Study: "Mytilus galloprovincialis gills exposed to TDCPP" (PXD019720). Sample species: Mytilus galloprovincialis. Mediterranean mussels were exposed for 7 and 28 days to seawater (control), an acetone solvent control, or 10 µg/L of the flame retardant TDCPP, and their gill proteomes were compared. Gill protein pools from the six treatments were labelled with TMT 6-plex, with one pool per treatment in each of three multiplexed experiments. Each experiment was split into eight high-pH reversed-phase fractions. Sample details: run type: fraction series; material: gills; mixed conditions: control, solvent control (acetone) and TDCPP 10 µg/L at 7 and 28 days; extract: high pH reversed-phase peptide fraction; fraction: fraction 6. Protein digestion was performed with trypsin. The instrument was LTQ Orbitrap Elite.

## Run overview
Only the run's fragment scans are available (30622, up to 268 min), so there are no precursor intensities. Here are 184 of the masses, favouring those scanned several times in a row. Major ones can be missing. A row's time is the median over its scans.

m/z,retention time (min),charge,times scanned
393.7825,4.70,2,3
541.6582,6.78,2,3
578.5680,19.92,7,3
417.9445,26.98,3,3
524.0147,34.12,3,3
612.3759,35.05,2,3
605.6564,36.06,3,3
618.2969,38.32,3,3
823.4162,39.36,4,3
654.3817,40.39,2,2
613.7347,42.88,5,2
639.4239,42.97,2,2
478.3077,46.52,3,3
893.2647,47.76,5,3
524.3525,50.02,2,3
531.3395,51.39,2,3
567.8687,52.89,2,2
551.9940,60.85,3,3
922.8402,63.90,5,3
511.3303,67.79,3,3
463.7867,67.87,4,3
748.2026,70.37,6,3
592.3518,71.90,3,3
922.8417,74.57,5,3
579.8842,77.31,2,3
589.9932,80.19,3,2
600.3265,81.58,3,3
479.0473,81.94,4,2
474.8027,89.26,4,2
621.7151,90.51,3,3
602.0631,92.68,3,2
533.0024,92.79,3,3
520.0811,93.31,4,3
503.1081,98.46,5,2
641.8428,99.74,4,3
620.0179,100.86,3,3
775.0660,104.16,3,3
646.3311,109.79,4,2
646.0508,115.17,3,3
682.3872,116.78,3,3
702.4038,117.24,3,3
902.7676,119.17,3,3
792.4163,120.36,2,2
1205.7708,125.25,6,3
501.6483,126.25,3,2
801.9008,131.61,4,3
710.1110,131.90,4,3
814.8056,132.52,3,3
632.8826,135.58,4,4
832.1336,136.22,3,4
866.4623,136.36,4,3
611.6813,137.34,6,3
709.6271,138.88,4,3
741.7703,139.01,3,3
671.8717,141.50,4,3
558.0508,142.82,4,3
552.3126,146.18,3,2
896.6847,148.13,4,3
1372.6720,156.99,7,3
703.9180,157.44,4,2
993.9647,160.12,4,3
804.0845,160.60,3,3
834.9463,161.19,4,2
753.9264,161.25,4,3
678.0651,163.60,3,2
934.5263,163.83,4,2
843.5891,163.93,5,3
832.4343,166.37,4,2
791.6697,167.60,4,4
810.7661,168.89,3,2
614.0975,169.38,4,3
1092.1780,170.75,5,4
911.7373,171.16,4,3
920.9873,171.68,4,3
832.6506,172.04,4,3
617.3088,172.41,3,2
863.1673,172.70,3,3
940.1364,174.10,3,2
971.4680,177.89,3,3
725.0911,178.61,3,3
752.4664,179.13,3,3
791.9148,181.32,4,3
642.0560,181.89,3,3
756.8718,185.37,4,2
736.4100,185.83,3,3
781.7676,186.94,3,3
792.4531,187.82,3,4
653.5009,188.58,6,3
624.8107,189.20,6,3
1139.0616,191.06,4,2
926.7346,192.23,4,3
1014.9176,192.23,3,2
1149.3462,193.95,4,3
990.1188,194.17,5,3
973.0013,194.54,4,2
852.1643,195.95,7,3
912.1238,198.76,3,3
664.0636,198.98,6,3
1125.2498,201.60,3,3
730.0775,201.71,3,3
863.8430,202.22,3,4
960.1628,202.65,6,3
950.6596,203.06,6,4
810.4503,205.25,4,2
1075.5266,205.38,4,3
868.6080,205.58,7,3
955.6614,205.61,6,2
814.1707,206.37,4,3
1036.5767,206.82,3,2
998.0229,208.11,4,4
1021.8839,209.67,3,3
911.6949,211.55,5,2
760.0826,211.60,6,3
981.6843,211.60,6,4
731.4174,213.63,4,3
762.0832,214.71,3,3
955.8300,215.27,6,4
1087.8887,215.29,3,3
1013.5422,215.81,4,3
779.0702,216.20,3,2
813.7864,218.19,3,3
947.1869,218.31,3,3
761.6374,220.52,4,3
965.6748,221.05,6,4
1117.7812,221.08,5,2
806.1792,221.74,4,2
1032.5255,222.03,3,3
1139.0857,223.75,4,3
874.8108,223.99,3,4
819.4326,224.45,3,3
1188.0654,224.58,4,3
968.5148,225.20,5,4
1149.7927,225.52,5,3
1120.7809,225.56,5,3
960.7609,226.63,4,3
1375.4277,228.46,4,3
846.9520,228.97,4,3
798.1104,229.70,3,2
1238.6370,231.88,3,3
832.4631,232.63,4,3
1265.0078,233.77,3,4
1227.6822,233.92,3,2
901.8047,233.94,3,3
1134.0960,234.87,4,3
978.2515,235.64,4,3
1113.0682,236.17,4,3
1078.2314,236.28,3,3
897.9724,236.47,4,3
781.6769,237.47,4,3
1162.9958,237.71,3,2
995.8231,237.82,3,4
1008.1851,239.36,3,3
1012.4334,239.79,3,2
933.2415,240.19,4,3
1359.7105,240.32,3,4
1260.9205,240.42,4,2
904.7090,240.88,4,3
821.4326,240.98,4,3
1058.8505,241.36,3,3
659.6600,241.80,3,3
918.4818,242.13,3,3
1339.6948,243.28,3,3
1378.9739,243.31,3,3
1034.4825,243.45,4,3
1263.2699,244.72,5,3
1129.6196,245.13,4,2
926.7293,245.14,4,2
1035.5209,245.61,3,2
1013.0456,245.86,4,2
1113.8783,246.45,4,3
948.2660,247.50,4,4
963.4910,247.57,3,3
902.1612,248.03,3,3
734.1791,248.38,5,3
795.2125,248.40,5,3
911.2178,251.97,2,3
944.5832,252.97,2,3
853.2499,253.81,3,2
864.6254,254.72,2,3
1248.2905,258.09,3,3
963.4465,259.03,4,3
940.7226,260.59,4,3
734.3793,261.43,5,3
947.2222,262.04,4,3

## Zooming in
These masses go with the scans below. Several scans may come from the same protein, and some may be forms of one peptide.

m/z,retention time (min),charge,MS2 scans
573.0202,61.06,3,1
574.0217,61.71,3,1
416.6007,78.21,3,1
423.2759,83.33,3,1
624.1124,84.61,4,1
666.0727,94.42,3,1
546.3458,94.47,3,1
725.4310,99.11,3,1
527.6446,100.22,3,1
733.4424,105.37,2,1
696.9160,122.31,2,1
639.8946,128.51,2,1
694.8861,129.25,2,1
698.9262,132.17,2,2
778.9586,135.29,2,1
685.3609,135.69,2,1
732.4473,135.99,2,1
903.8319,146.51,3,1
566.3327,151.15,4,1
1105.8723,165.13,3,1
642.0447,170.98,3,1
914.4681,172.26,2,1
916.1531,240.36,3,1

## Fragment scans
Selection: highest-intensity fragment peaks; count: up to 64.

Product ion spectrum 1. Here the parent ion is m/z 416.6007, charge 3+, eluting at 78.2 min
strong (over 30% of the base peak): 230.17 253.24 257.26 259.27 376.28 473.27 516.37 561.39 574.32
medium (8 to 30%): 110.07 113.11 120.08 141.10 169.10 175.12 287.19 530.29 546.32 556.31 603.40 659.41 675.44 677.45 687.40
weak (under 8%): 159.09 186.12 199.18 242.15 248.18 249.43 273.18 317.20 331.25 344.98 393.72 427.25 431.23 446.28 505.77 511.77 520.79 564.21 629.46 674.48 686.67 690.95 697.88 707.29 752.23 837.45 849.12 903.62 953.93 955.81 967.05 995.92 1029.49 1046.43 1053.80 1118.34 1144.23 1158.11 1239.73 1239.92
Interpretation: unknown

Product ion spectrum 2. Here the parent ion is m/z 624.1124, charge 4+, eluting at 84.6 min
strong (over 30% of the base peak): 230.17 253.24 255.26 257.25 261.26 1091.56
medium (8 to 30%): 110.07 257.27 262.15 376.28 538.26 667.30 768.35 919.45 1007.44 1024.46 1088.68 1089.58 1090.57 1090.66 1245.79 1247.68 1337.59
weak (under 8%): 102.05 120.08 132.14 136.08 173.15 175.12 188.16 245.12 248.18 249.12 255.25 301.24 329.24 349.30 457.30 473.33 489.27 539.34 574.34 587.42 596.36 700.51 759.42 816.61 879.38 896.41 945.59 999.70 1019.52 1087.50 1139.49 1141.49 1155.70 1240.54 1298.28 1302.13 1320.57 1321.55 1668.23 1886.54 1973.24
Interpretation: [+229.1629]-K[+229.1629]LVK[+229.1629]PTDQQTEFESR (99%)
Source protein: Oxysterol-binding protein (MGAL_10B001417, A0A8B6HSA2)
Identified fragments: 175.12 = y1, 262.15 = y2, 538.26 = y4, 667.30 = y5, 768.35 = y6, 896.41 = y7, 1024.46 = y8, 1139.49 = y9, 1240.54 = y10, 1337.59 = y11, 587.42 = b1, 700.51 = b2, 245.12 = y2-NH3, 879.38 = y7-NH3, 1007.44 = y8-NH3, 1320.57 = y11-NH3, 102.05 = immonium E, 120.08 = immonium F, 230.17 = intact tag

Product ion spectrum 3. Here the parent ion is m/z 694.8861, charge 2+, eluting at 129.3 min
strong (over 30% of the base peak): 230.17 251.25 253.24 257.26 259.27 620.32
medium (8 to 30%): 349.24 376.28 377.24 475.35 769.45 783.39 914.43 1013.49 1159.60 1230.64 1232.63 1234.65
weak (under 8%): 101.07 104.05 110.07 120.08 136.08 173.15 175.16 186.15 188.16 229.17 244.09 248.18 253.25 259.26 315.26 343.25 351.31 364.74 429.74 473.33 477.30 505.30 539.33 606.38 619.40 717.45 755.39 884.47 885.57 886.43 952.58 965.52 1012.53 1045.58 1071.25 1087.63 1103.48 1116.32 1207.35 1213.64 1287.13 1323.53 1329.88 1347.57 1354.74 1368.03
Interpretation: [+229.1629]-FQDYMVK[+229.1629] (99%)
Source protein: Glycine--tRNA ligase (MGAL_10B063688, A0A8B6D126)
Identified fragments: 376.28 = y1, 475.35 = y2, 606.38 = y3, 769.45 = y4, 884.47 = y5, 1012.53 = y6, 377.24 = b1, 505.30 = b2, 620.32 = b3, 783.39 = b4, 914.43 = b5, 1013.49 = b6, 349.24 = a1, 477.30 = a2, 755.39 = a4, 101.07 = immonium Q, 104.05 = immonium M, 120.08 = immonium F, 136.08 = immonium Y, 230.17 = intact tag

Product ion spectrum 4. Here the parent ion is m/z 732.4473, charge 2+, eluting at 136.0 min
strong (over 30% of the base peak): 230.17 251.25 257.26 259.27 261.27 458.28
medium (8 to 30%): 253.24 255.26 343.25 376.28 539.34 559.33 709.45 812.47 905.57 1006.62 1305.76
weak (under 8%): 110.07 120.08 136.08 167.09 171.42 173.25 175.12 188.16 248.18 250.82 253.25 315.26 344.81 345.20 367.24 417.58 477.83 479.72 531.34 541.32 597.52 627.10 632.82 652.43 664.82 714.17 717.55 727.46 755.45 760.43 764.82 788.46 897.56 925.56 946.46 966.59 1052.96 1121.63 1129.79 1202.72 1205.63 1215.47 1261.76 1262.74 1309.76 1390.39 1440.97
Interpretation: [+229.1629]-IDTPVGLYK[+229.1629] (75%); or [+229.1629]-LDTPVGLYK[+229.1629] (25%)
I/L variants: identical fragment masses.
Source protein: a variant or close relative of Uncharacterized protein (MGAL_10B009692, A0A8B6ECT0)
Identified fragments, taking the likeliest candidate: 376.28 = y1, 539.34 = y2, 652.43 = y3, 709.45 = y4, 905.57 = y6, 1006.62 = y7, 1121.63 = y8, 343.25 = b1, 458.28 = b2, 559.33 = b3, 755.45 = b5, 812.47 = b6, 925.56 = b7, 541.32 = b3-H2O, 315.26 = a1, 531.34 = a3, 727.46 = a5, 897.56 = a7, 367.24 = int(PVGL), 136.08 = immonium Y, 230.17 = intact tag

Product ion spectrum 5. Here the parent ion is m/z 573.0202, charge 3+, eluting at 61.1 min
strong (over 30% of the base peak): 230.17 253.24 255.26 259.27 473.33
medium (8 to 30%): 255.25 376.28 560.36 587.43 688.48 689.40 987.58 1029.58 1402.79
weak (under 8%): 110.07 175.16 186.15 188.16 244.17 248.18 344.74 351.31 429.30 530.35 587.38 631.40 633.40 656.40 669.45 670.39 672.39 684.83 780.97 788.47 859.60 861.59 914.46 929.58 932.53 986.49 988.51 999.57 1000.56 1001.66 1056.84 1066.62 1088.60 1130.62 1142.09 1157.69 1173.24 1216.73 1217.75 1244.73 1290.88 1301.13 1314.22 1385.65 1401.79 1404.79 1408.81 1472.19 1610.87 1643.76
Interpretation: [+229.1629]-K[+229.1629]TPGSVESPK[+229.1629] (99%)
Source protein: non-specific serine/threonine protein kinase (MGAL_10B037086, A0A8B6CJ65)
Identified fragments: 376.28 = y1, 473.33 = y2, 560.36 = y3, 689.40 = y4, 788.47 = y5, 932.53 = y7, 1029.58 = y8, 1130.62 = y9, 587.43 = b1, 688.48 = b2, 344.74 = b2²⁺, 929.58 = b5, 1157.69 = b7, 1244.73 = b8, 1216.73 = a8, 230.17 = intact tag

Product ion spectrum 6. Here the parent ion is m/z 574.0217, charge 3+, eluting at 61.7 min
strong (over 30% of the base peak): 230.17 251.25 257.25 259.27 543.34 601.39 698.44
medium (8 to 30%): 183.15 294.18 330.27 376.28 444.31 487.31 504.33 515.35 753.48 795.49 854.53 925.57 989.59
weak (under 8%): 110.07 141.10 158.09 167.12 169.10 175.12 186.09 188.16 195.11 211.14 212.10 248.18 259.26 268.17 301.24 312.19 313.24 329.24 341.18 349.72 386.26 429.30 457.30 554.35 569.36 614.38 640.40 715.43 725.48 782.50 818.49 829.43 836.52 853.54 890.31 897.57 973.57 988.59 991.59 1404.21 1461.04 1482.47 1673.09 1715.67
Interpretation: NAK[+229.1629]PLTAPPPQK[+229.1629] (99%)
Source protein: adenylate kinase (MGAL_10B065799, A0A8B6BEU5)
Identified fragments: 376.28 = y1, 504.33 = y2, 601.39 = y3, 698.44 = y4, 349.72 = y4²⁺, 795.49 = y5, 186.09 = b2, 543.34 = b3, 640.40 = b4, 753.48 = b5, 854.53 = b6, 925.57 = b7, 487.31 = y2-NH3, 312.19 = b4-NH3²⁺, 836.52 = b6-H2O, 158.09 = a2, 515.35 = a3, 725.48 = a5, 897.57 = a7, 141.10 = int(AP-CO), 167.12 = int(PP-CO), 169.10 = int(AP), 183.15 = int(PL-CO), 195.11 = int(PP), 211.14 = int(PL), 429.30 = int(AK[+229.1629]), 230.17 = intact tag

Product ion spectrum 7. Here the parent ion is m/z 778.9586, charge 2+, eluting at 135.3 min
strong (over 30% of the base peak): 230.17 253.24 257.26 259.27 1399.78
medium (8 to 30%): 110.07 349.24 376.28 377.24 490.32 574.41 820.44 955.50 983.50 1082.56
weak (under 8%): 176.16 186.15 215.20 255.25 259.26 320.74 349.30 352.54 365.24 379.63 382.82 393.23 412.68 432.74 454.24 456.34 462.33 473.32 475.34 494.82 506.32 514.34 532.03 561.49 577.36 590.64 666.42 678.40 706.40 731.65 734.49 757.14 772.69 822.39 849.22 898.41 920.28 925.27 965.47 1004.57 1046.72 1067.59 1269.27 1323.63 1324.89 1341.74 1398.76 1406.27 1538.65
Interpretation: [+229.1629]-FISENYVVK[+229.1629] (99%)
Source protein: Dedicator of cytokinesis protein 1 (MGAL_10B048457, A0A8B6GAC5)
Identified fragments: 376.28 = y1, 475.34 = y2, 574.41 = y3, 1067.59 = y7, 377.24 = b1, 490.32 = b2, 577.36 = b3, 706.40 = b4, 820.44 = b5, 983.50 = b6, 1082.56 = b7, 349.24 = a1, 462.33 = a2, 678.40 = a4, 955.50 = a6, 230.17 = intact tag

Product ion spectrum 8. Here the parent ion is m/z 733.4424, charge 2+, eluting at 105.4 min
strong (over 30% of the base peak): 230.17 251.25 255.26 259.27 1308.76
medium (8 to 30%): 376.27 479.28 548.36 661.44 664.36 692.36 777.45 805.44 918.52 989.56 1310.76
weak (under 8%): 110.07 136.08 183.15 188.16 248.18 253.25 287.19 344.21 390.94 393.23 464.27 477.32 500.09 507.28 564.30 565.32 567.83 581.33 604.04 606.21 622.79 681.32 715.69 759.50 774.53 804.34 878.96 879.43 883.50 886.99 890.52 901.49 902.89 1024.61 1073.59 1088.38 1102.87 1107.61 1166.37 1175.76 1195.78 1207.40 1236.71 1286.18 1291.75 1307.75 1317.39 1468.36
Interpretation: [+229.1629]-GGYGQIIATK[+229.1629] (99%)
Source protein: Nuclear cap-binding protein subunit 2 (MGAL_10B043436, A0A8B6HBP5)
Identified fragments: 376.27 = y1, 477.32 = y2, 548.36 = y3, 661.44 = y4, 774.53 = y5, 287.19 = b1, 344.21 = b2, 507.28 = b3, 564.30 = b4, 692.36 = b5, 805.44 = b6, 918.52 = b7, 989.56 = b8, 901.49 = b7-NH3, 1073.59 = b9-NH3, 479.28 = a3, 664.36 = a5, 777.45 = a6, 890.52 = a7, 136.08 = immonium Y, 230.17 = intact tag

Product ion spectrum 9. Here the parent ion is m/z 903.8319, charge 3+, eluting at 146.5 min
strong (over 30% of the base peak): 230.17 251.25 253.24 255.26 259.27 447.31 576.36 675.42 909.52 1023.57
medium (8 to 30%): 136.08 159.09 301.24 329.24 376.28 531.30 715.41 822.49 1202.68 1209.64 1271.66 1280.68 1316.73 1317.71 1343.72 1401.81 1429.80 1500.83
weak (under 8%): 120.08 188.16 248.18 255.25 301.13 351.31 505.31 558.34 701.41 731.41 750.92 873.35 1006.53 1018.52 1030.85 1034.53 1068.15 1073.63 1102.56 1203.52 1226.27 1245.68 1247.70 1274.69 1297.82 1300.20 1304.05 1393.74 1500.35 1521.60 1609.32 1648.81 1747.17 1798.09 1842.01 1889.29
Interpretation: [+229.1629]-VSDK[+229.1629]GQENLAWNSFVEAK[+229.1629] (99%)
Source protein: adenylate kinase (MGAL_10B065799, A0A8B6BEU5)
Identified fragments: 376.28 = y1, 447.31 = y2, 576.36 = y3, 675.42 = y4, 822.49 = y5, 909.52 = y6, 1023.57 = y7, 1209.64 = y8, 1280.68 = y9, 329.24 = b1, 531.30 = b3, 1073.63 = b6, 1202.68 = b7, 1316.73 = b8, 1429.80 = b9, 715.41 = b9²⁺, 1500.83 = b10, 750.92 = b10²⁺, 558.34 = y3-H2O, 1006.53 = y7-NH3, 301.24 = a1, 1401.81 = a9, 301.13 = int(WN), 120.08 = immonium F, 159.09 = immonium W, 230.17 = intact tag

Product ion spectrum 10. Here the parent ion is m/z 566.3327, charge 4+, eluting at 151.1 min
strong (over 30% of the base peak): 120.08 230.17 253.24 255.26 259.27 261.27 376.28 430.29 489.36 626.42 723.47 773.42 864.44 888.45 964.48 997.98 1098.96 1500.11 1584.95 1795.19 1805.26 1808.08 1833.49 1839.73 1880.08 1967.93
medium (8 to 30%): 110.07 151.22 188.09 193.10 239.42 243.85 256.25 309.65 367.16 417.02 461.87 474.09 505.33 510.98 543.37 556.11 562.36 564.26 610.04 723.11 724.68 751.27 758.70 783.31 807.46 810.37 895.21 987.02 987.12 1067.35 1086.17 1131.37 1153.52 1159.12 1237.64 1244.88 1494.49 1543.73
Interpretation: [+229.1629]-SILDDDFK[+229.1629]FPHLK[+229.1629] (99%)
Source protein: palmitoyl-protein hydrolase (MGAL_10B030128, A0A8B6FXZ9)
Identified fragments: 376.28 = y1, 489.36 = y2, 626.42 = y3, 723.47 = y4, 430.29 = b2, 543.37 = b3, 773.42 = b5, 888.45 = b6, 110.07 = immonium H, 120.08 = immonium F, 230.17 = intact tag

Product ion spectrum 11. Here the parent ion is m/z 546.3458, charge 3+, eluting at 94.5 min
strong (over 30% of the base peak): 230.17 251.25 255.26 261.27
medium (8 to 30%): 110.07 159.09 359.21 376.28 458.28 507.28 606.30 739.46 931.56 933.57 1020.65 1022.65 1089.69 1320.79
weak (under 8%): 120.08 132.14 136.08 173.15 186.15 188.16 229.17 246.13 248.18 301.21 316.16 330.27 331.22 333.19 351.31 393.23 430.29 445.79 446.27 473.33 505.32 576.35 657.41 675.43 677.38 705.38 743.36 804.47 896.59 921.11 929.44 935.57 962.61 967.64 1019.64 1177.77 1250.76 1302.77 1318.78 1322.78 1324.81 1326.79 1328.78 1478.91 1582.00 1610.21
Interpretation: [+229.1629]-K[+229.1629]FVEVAEK[+229.1629] (90%)
Source protein: Tetratricopeptide repeat protein 29 (MGAL_10B037325, A0A8B6CZ75)
Identified fragments: 376.28 = y1, 505.32 = y2, 576.35 = y3, 675.43 = y4, 804.47 = y5, 962.61 = b4, 657.41 = y4-H2O, 120.08 = immonium F, 230.17 = intact tag

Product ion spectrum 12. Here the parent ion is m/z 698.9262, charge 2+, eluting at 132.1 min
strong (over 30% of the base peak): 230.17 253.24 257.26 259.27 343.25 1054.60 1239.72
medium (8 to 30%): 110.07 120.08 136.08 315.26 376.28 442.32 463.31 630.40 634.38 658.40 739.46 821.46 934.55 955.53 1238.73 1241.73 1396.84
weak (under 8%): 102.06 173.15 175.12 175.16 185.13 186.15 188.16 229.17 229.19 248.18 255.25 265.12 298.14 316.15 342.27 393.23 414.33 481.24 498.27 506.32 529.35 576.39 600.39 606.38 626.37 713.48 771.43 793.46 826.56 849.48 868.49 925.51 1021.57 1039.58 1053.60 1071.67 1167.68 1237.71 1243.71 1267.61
Interpretation: [+229.1629]-IVSEYLSK[+229.1629] (99%)
Source protein: Glycine--tRNA ligase (MGAL_10B063688, A0A8B6D126)
Identified fragments: 376.28 = y1, 463.31 = y2, 576.39 = y3, 739.46 = y4, 868.49 = y5, 955.53 = y6, 1054.60 = y7, 343.25 = b1, 442.32 = b2, 529.35 = b3, 658.40 = b4, 821.46 = b5, 934.55 = b6, 1021.57 = b7, 315.26 = a1, 414.33 = a2, 630.40 = a4, 1396.84 = parent, 298.14 = int(VSE-H2O), 316.15 = int(VSE), 102.06 = immonium E, 136.08 = immonium Y, 230.17 = intact tag

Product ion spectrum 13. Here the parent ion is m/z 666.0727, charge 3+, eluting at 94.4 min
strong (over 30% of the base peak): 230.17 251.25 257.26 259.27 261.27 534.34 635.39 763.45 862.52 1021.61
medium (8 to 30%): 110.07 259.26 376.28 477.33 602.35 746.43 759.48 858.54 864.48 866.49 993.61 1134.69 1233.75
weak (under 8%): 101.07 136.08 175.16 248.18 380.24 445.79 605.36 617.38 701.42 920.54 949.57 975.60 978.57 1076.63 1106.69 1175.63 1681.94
Interpretation: [+229.1629]-GK[+229.1629]DVYIVQTGTK[+229.1629] (99%)
Source protein: Ribose-phosphate pyrophosphokinase N-terminal domain-containing protein (MGAL_10B076412, A0A8B6E406)
Identified fragments: 376.28 = y1, 477.33 = y2, 534.34 = y3, 635.39 = y4, 763.45 = y5, 862.52 = y6, 975.60 = y7, 759.48 = b3, 380.24 = b3²⁺, 858.54 = b4, 1021.61 = b5, 1134.69 = b6, 1233.75 = b7, 617.38 = b7²⁺, 746.43 = y5-NH3, 993.61 = a5, 1106.69 = a6, 101.07 = immonium Q, 136.08 = immonium Y, 230.17 = intact tag

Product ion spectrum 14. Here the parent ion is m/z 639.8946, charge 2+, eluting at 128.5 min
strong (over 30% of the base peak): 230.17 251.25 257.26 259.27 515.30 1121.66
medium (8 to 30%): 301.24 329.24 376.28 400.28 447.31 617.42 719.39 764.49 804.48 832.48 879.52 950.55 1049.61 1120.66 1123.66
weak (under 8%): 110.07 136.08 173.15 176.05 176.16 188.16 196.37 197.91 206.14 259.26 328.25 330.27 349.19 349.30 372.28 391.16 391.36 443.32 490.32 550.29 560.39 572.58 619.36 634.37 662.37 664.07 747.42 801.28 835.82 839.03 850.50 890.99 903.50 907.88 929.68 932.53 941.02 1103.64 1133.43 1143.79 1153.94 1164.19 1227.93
Interpretation: [+229.1629]-VADFGLAK[+229.1629] (99%)
Source protein: Protein kinase domain-containing protein (MGAL_10B046898, A0A8B6HK49)
Identified fragments: 376.28 = y1, 447.31 = y2, 560.39 = y3, 617.42 = y4, 764.49 = y5, 879.52 = y6, 950.55 = y7, 329.24 = b1, 400.28 = b2, 515.30 = b3, 662.37 = b4, 719.39 = b5, 832.48 = b6, 903.50 = b7, 301.24 = a1, 372.28 = a2, 634.37 = a4, 804.48 = a6, 391.16 = int(ADFG), 230.17 = intact tag

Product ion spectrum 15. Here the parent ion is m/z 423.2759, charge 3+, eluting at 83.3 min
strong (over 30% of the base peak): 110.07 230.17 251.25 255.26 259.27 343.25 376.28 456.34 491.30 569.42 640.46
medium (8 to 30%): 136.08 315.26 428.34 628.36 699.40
Interpretation: [+229.1629]-LILAHDK[+229.1629] (99%)
Source protein: EF-hand domain-containing protein (MGAL_10B019605, A0A8B6G4C5)
Identified fragments: 376.28 = y1, 491.30 = y2, 628.36 = y3, 699.40 = y4, 343.25 = b1, 456.34 = b2, 569.42 = b3, 640.46 = b4, 315.26 = a1, 428.34 = a2, 110.07 = immonium H, 230.17 = intact tag

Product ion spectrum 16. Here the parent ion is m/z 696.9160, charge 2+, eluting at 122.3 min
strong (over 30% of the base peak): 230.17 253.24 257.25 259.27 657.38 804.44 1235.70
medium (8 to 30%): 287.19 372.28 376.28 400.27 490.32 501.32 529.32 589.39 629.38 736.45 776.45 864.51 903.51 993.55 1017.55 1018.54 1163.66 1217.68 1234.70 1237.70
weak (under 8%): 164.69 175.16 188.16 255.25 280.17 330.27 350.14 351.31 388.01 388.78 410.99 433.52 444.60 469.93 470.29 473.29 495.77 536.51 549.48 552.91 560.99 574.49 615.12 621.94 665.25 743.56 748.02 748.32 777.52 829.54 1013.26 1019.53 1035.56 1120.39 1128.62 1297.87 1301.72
Interpretation: [+229.1629]-GLEQFVNK[+229.1629] (99%)
Source protein: Sorting nexin-3 (MGAL_10B035905, A0A8B6CN16)
Identified fragments: 376.28 = y1, 490.32 = y2, 589.39 = y3, 736.45 = y4, 864.51 = y5, 993.55 = y6, 287.19 = b1, 400.27 = b2, 529.32 = b3, 657.38 = b4, 804.44 = b5, 903.51 = b6, 1017.55 = b7, 473.29 = y2-NH3, 372.28 = a2, 501.32 = a3, 629.38 = a4, 776.45 = a5, 230.17 = intact tag

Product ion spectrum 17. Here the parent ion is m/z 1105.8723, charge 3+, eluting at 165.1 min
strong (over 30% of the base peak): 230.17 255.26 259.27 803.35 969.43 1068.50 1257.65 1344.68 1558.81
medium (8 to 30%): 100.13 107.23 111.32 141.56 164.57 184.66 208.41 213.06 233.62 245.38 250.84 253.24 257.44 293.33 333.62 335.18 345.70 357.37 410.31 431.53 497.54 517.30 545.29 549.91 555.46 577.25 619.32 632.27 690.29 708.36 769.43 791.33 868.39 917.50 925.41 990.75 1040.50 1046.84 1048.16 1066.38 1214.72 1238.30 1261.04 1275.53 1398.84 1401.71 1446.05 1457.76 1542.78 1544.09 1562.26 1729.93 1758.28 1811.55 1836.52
Interpretation: [+229.1629]-WEYC[+57.0215]TVPFC[+57.0215]DGITISPK[+229.1629]PEQNC[+57.0215]R (99%)
Source protein: Plasminogen (MGAL_10B008812, A0A8B6F348)
Identified fragments: 577.25 = y4, 803.35 = y6, 1257.65 = y8, 1344.68 = y9, 1457.76 = y10, 1558.81 = y11, 545.29 = b2, 708.36 = b3, 868.39 = b4, 969.43 = b5, 1068.50 = b6, 1562.26 = b22-H2O²⁺, 517.30 = a2, 1040.50 = a6, 690.29 = int(PFC[+57.0215]DGI), 230.17 = intact tag

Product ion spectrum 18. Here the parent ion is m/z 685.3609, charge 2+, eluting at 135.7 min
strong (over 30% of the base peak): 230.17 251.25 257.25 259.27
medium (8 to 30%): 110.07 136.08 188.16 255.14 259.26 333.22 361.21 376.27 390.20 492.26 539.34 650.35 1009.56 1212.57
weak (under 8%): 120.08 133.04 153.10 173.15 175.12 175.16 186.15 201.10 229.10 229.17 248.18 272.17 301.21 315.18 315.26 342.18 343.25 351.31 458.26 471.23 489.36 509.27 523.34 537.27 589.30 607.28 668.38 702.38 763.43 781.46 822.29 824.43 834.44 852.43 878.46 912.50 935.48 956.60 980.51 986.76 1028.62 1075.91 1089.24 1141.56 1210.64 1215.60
Interpretation: [+229.1629]-C[+57.0215]FLIDGYPR (99%)
Source protein: adenylate kinase (MGAL_10B065799, A0A8B6BEU5)
Identified fragments: 175.12 = y1, 272.17 = y2, 492.26 = y4, 607.28 = y5, 980.51 = y8, 390.20 = b1, 537.27 = b2, 650.35 = b3, 763.43 = b4, 878.46 = b5, 935.48 = b6, 255.14 = y2-NH3, 509.27 = a2, 120.08 = immonium F, 133.04 = immonium C(cam), 136.08 = immonium Y, 230.17 = intact tag

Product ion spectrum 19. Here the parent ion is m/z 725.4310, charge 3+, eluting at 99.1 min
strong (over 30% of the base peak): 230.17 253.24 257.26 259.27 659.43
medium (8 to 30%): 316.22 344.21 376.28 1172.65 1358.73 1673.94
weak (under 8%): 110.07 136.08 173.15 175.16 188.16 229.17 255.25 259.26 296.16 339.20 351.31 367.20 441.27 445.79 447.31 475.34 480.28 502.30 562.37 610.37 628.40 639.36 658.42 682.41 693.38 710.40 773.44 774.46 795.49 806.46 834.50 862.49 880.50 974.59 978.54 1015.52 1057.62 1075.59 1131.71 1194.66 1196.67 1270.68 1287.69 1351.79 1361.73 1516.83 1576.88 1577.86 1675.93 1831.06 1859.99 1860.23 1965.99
Interpretation: [+229.1629]-NPPTAIGYK[+229.1629]DPSVK[+229.1629] (99%)
Source protein: Uncharacterized protein (MGAL_10B009692, A0A8B6ECT0)
Identified fragments: 376.28 = y1, 475.34 = y2, 562.37 = y3, 659.43 = y4, 774.46 = y5, 1131.71 = y6, 1351.79 = y8, 1831.06 = y13, 344.21 = b1, 441.27 = b2, 639.36 = b4, 710.40 = b5, 880.50 = b7, 693.38 = b5-NH3, 806.46 = b6-NH3, 862.49 = b7-H2O, 316.22 = a1, 682.41 = a5, 296.16 = int(PPT), 367.20 = int(PPTA), 480.28 = int(PPTAI), 136.08 = immonium Y, 230.17 = intact tag

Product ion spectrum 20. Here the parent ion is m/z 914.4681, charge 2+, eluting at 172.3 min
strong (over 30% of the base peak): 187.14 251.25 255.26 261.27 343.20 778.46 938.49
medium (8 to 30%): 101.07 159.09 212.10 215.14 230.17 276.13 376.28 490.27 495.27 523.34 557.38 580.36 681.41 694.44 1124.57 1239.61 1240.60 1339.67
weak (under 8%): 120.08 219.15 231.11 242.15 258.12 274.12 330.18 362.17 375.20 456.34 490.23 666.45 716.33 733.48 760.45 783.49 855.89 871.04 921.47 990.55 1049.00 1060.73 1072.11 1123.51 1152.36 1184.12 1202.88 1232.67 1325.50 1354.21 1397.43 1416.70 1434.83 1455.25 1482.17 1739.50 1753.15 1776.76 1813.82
Interpretation: unknown

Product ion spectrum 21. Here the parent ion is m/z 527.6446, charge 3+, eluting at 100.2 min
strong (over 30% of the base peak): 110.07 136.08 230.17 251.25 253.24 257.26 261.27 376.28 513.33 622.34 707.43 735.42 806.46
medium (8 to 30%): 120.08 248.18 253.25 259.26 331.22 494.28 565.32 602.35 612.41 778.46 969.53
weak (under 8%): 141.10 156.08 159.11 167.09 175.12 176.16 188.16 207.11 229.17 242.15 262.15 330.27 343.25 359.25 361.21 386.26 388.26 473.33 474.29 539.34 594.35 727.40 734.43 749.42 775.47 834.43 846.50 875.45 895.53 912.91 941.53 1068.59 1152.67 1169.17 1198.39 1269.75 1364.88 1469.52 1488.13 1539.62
Interpretation: [+229.1629]-TYAGLAYVHK[+229.1629] (75%)
Identified fragments: 376.28 = y1, 513.33 = y2, 612.41 = y3, 775.47 = y4, 846.50 = y5, 331.22 = b1, 494.28 = b2, 565.32 = b3, 622.34 = b4, 735.42 = b5, 806.46 = b6, 969.53 = b7, 1068.59 = b8, 359.25 = y1-NH3, 594.35 = a4, 707.43 = a5, 778.46 = a6, 941.53 = a7, 242.15 = int(AGL), 110.07 = immonium H, 136.08 = immonium Y, 230.17 = intact tag

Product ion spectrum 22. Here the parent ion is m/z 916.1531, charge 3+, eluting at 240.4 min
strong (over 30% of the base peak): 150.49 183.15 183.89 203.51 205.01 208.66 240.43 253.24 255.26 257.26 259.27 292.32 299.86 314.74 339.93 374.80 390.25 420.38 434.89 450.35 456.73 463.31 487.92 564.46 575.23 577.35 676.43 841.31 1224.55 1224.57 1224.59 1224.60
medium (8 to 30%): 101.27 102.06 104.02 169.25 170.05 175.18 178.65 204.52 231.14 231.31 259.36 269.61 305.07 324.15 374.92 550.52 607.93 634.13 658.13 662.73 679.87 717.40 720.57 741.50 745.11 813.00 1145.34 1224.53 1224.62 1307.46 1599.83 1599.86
Interpretation: [+229.1629]-LYAVC[+57.0215]SDGEPIYIVTELMSK[+229.1629] (60%)
Source protein: Protein kinase domain-containing protein (MGAL_10B046898, A0A8B6HK49), if the peptide is right
Identified fragments: 463.31 = y2, 577.35 = b3, 676.43 = b4, 1224.57 = b9, 102.06 = immonium E

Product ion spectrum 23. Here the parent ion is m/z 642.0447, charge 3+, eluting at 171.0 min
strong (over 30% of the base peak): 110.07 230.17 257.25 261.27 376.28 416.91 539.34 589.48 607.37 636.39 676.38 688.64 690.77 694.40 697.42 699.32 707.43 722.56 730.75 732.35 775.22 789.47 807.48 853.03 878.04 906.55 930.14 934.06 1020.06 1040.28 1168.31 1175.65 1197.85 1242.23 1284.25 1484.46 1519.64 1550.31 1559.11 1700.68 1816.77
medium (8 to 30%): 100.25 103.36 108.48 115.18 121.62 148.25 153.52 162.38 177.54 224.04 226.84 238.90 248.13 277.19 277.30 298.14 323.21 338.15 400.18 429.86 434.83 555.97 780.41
Interpretation: [+229.1629]-TYLSLPAEIAPYK[+229.1629] (99%)
Source protein: Glycine--tRNA ligase (MGAL_10B063688, A0A8B6D126)
Identified fragments: 376.28 = y1, 539.34 = y2, 636.39 = y3, 707.43 = y4, 607.37 = b3, 694.40 = b4, 807.48 = b5, 676.38 = b4-H2O, 789.47 = b5-H2O, 298.14 = int(PAE), 230.17 = intact tag

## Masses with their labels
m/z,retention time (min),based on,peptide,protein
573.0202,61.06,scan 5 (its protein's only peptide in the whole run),[+229.1629]-K[+229.1629]TPGSVESPK[+229.1629],non-specific serine/threonine protein kinase (A0A8B6CJ65) (rests on one peptide)
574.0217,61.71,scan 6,NAK[+229.1629]PLTAPPPQK[+229.1629],adenylate kinase (A0A8B6BEU5)
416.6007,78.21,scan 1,unknown,-
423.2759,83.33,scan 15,[+229.1629]-LILAHDK[+229.1629],EF-hand domain-containing protein (A0A8B6G4C5)
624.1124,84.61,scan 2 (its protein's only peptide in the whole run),[+229.1629]-K[+229.1629]LVK[+229.1629]PTDQQTEFESR,Oxysterol-binding protein (A0A8B6HSA2) (rests on one peptide)
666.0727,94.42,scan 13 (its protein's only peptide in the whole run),[+229.1629]-GK[+229.1629]DVYIVQTGTK[+229.1629],Ribose-phosphate pyrophosphokinase N-terminal domain-containing protein (A0A8B6E406) (rests on one peptide)
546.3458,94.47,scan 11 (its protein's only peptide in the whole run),[+229.1629]-K[+229.1629]FVEVAEK[+229.1629],Tetratricopeptide repeat protein 29 (A0A8B6CZ75) (rests on one peptide)
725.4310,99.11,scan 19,[+229.1629]-NPPTAIGYK[+229.1629]DPSVK[+229.1629],Uncharacterized protein (A0A8B6ECT0)
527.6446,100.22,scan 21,[+229.1629]-TYAGLAYVHK[+229.1629] (uncertain),-
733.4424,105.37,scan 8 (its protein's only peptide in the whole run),[+229.1629]-GGYGQIIATK[+229.1629],Nuclear cap-binding protein subunit 2 (A0A8B6HBP5) (rests on one peptide)
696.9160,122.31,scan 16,[+229.1629]-GLEQFVNK[+229.1629],Sorting nexin-3 (A0A8B6CN16)
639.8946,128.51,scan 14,[+229.1629]-VADFGLAK[+229.1629],Protein kinase domain-containing protein (A0A8B6HK49)
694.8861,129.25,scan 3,[+229.1629]-FQDYMVK[+229.1629],Glycine--tRNA ligase (A0A8B6D126)
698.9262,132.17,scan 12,[+229.1629]-IVSEYLSK[+229.1629],Glycine--tRNA ligase (A0A8B6D126)
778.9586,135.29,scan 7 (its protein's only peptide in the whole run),[+229.1629]-FISENYVVK[+229.1629],Dedicator of cytokinesis protein 1 (A0A8B6GAC5) (rests on one peptide)
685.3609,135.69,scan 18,[+229.1629]-C[+57.0215]FLIDGYPR,adenylate kinase (A0A8B6BEU5)
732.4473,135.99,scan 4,[+229.1629]-IDTPVGLYK[+229.1629] (I or L uncertain),a variant or close relative of Uncharacterized protein (A0A8B6ECT0)
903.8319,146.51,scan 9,[+229.1629]-VSDK[+229.1629]GQENLAWNSFVEAK[+229.1629],adenylate kinase (A0A8B6BEU5)
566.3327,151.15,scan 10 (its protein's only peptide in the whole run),[+229.1629]-SILDDDFK[+229.1629]FPHLK[+229.1629],palmitoyl-protein hydrolase (A0A8B6FXZ9) (rests on one peptide)
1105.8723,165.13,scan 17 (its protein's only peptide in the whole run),[+229.1629]-WEYC[+57.0215]TVPFC[+57.0215]DGITISPK[+229.1629]PEQNC[+57.0215]R,Plasminogen (A0A8B6F348) (rests on one peptide)
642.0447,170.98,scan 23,[+229.1629]-TYLSLPAEIAPYK[+229.1629],Glycine--tRNA ligase (A0A8B6D126)
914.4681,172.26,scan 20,unknown,-
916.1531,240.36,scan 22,[+229.1629]-LYAVC[+57.0215]SDGEPIYIVTELMSK[+229.1629] (uncertain),"Protein kinase domain-containing protein (A0A8B6HK49), if the peptide is right"

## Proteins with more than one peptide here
- Scans 3, 12 and 23: 3 peptides of Glycine--tRNA ligase (MGAL_10B063688, A0A8B6D126). These scans cover residues 200-206, 516-523 and 605-617 of its 736 residues.
- Scans 4 and 19: 2 peptides of Uncharacterized protein (MGAL_10B009692, A0A8B6ECT0) or of its close relatives.
- Scans 6, 9 and 18: 3 peptides of adenylate kinase (MGAL_10B065799, A0A8B6BEU5). These scans cover residues 45-62, 384-395 and 976-984 of its 1080 residues.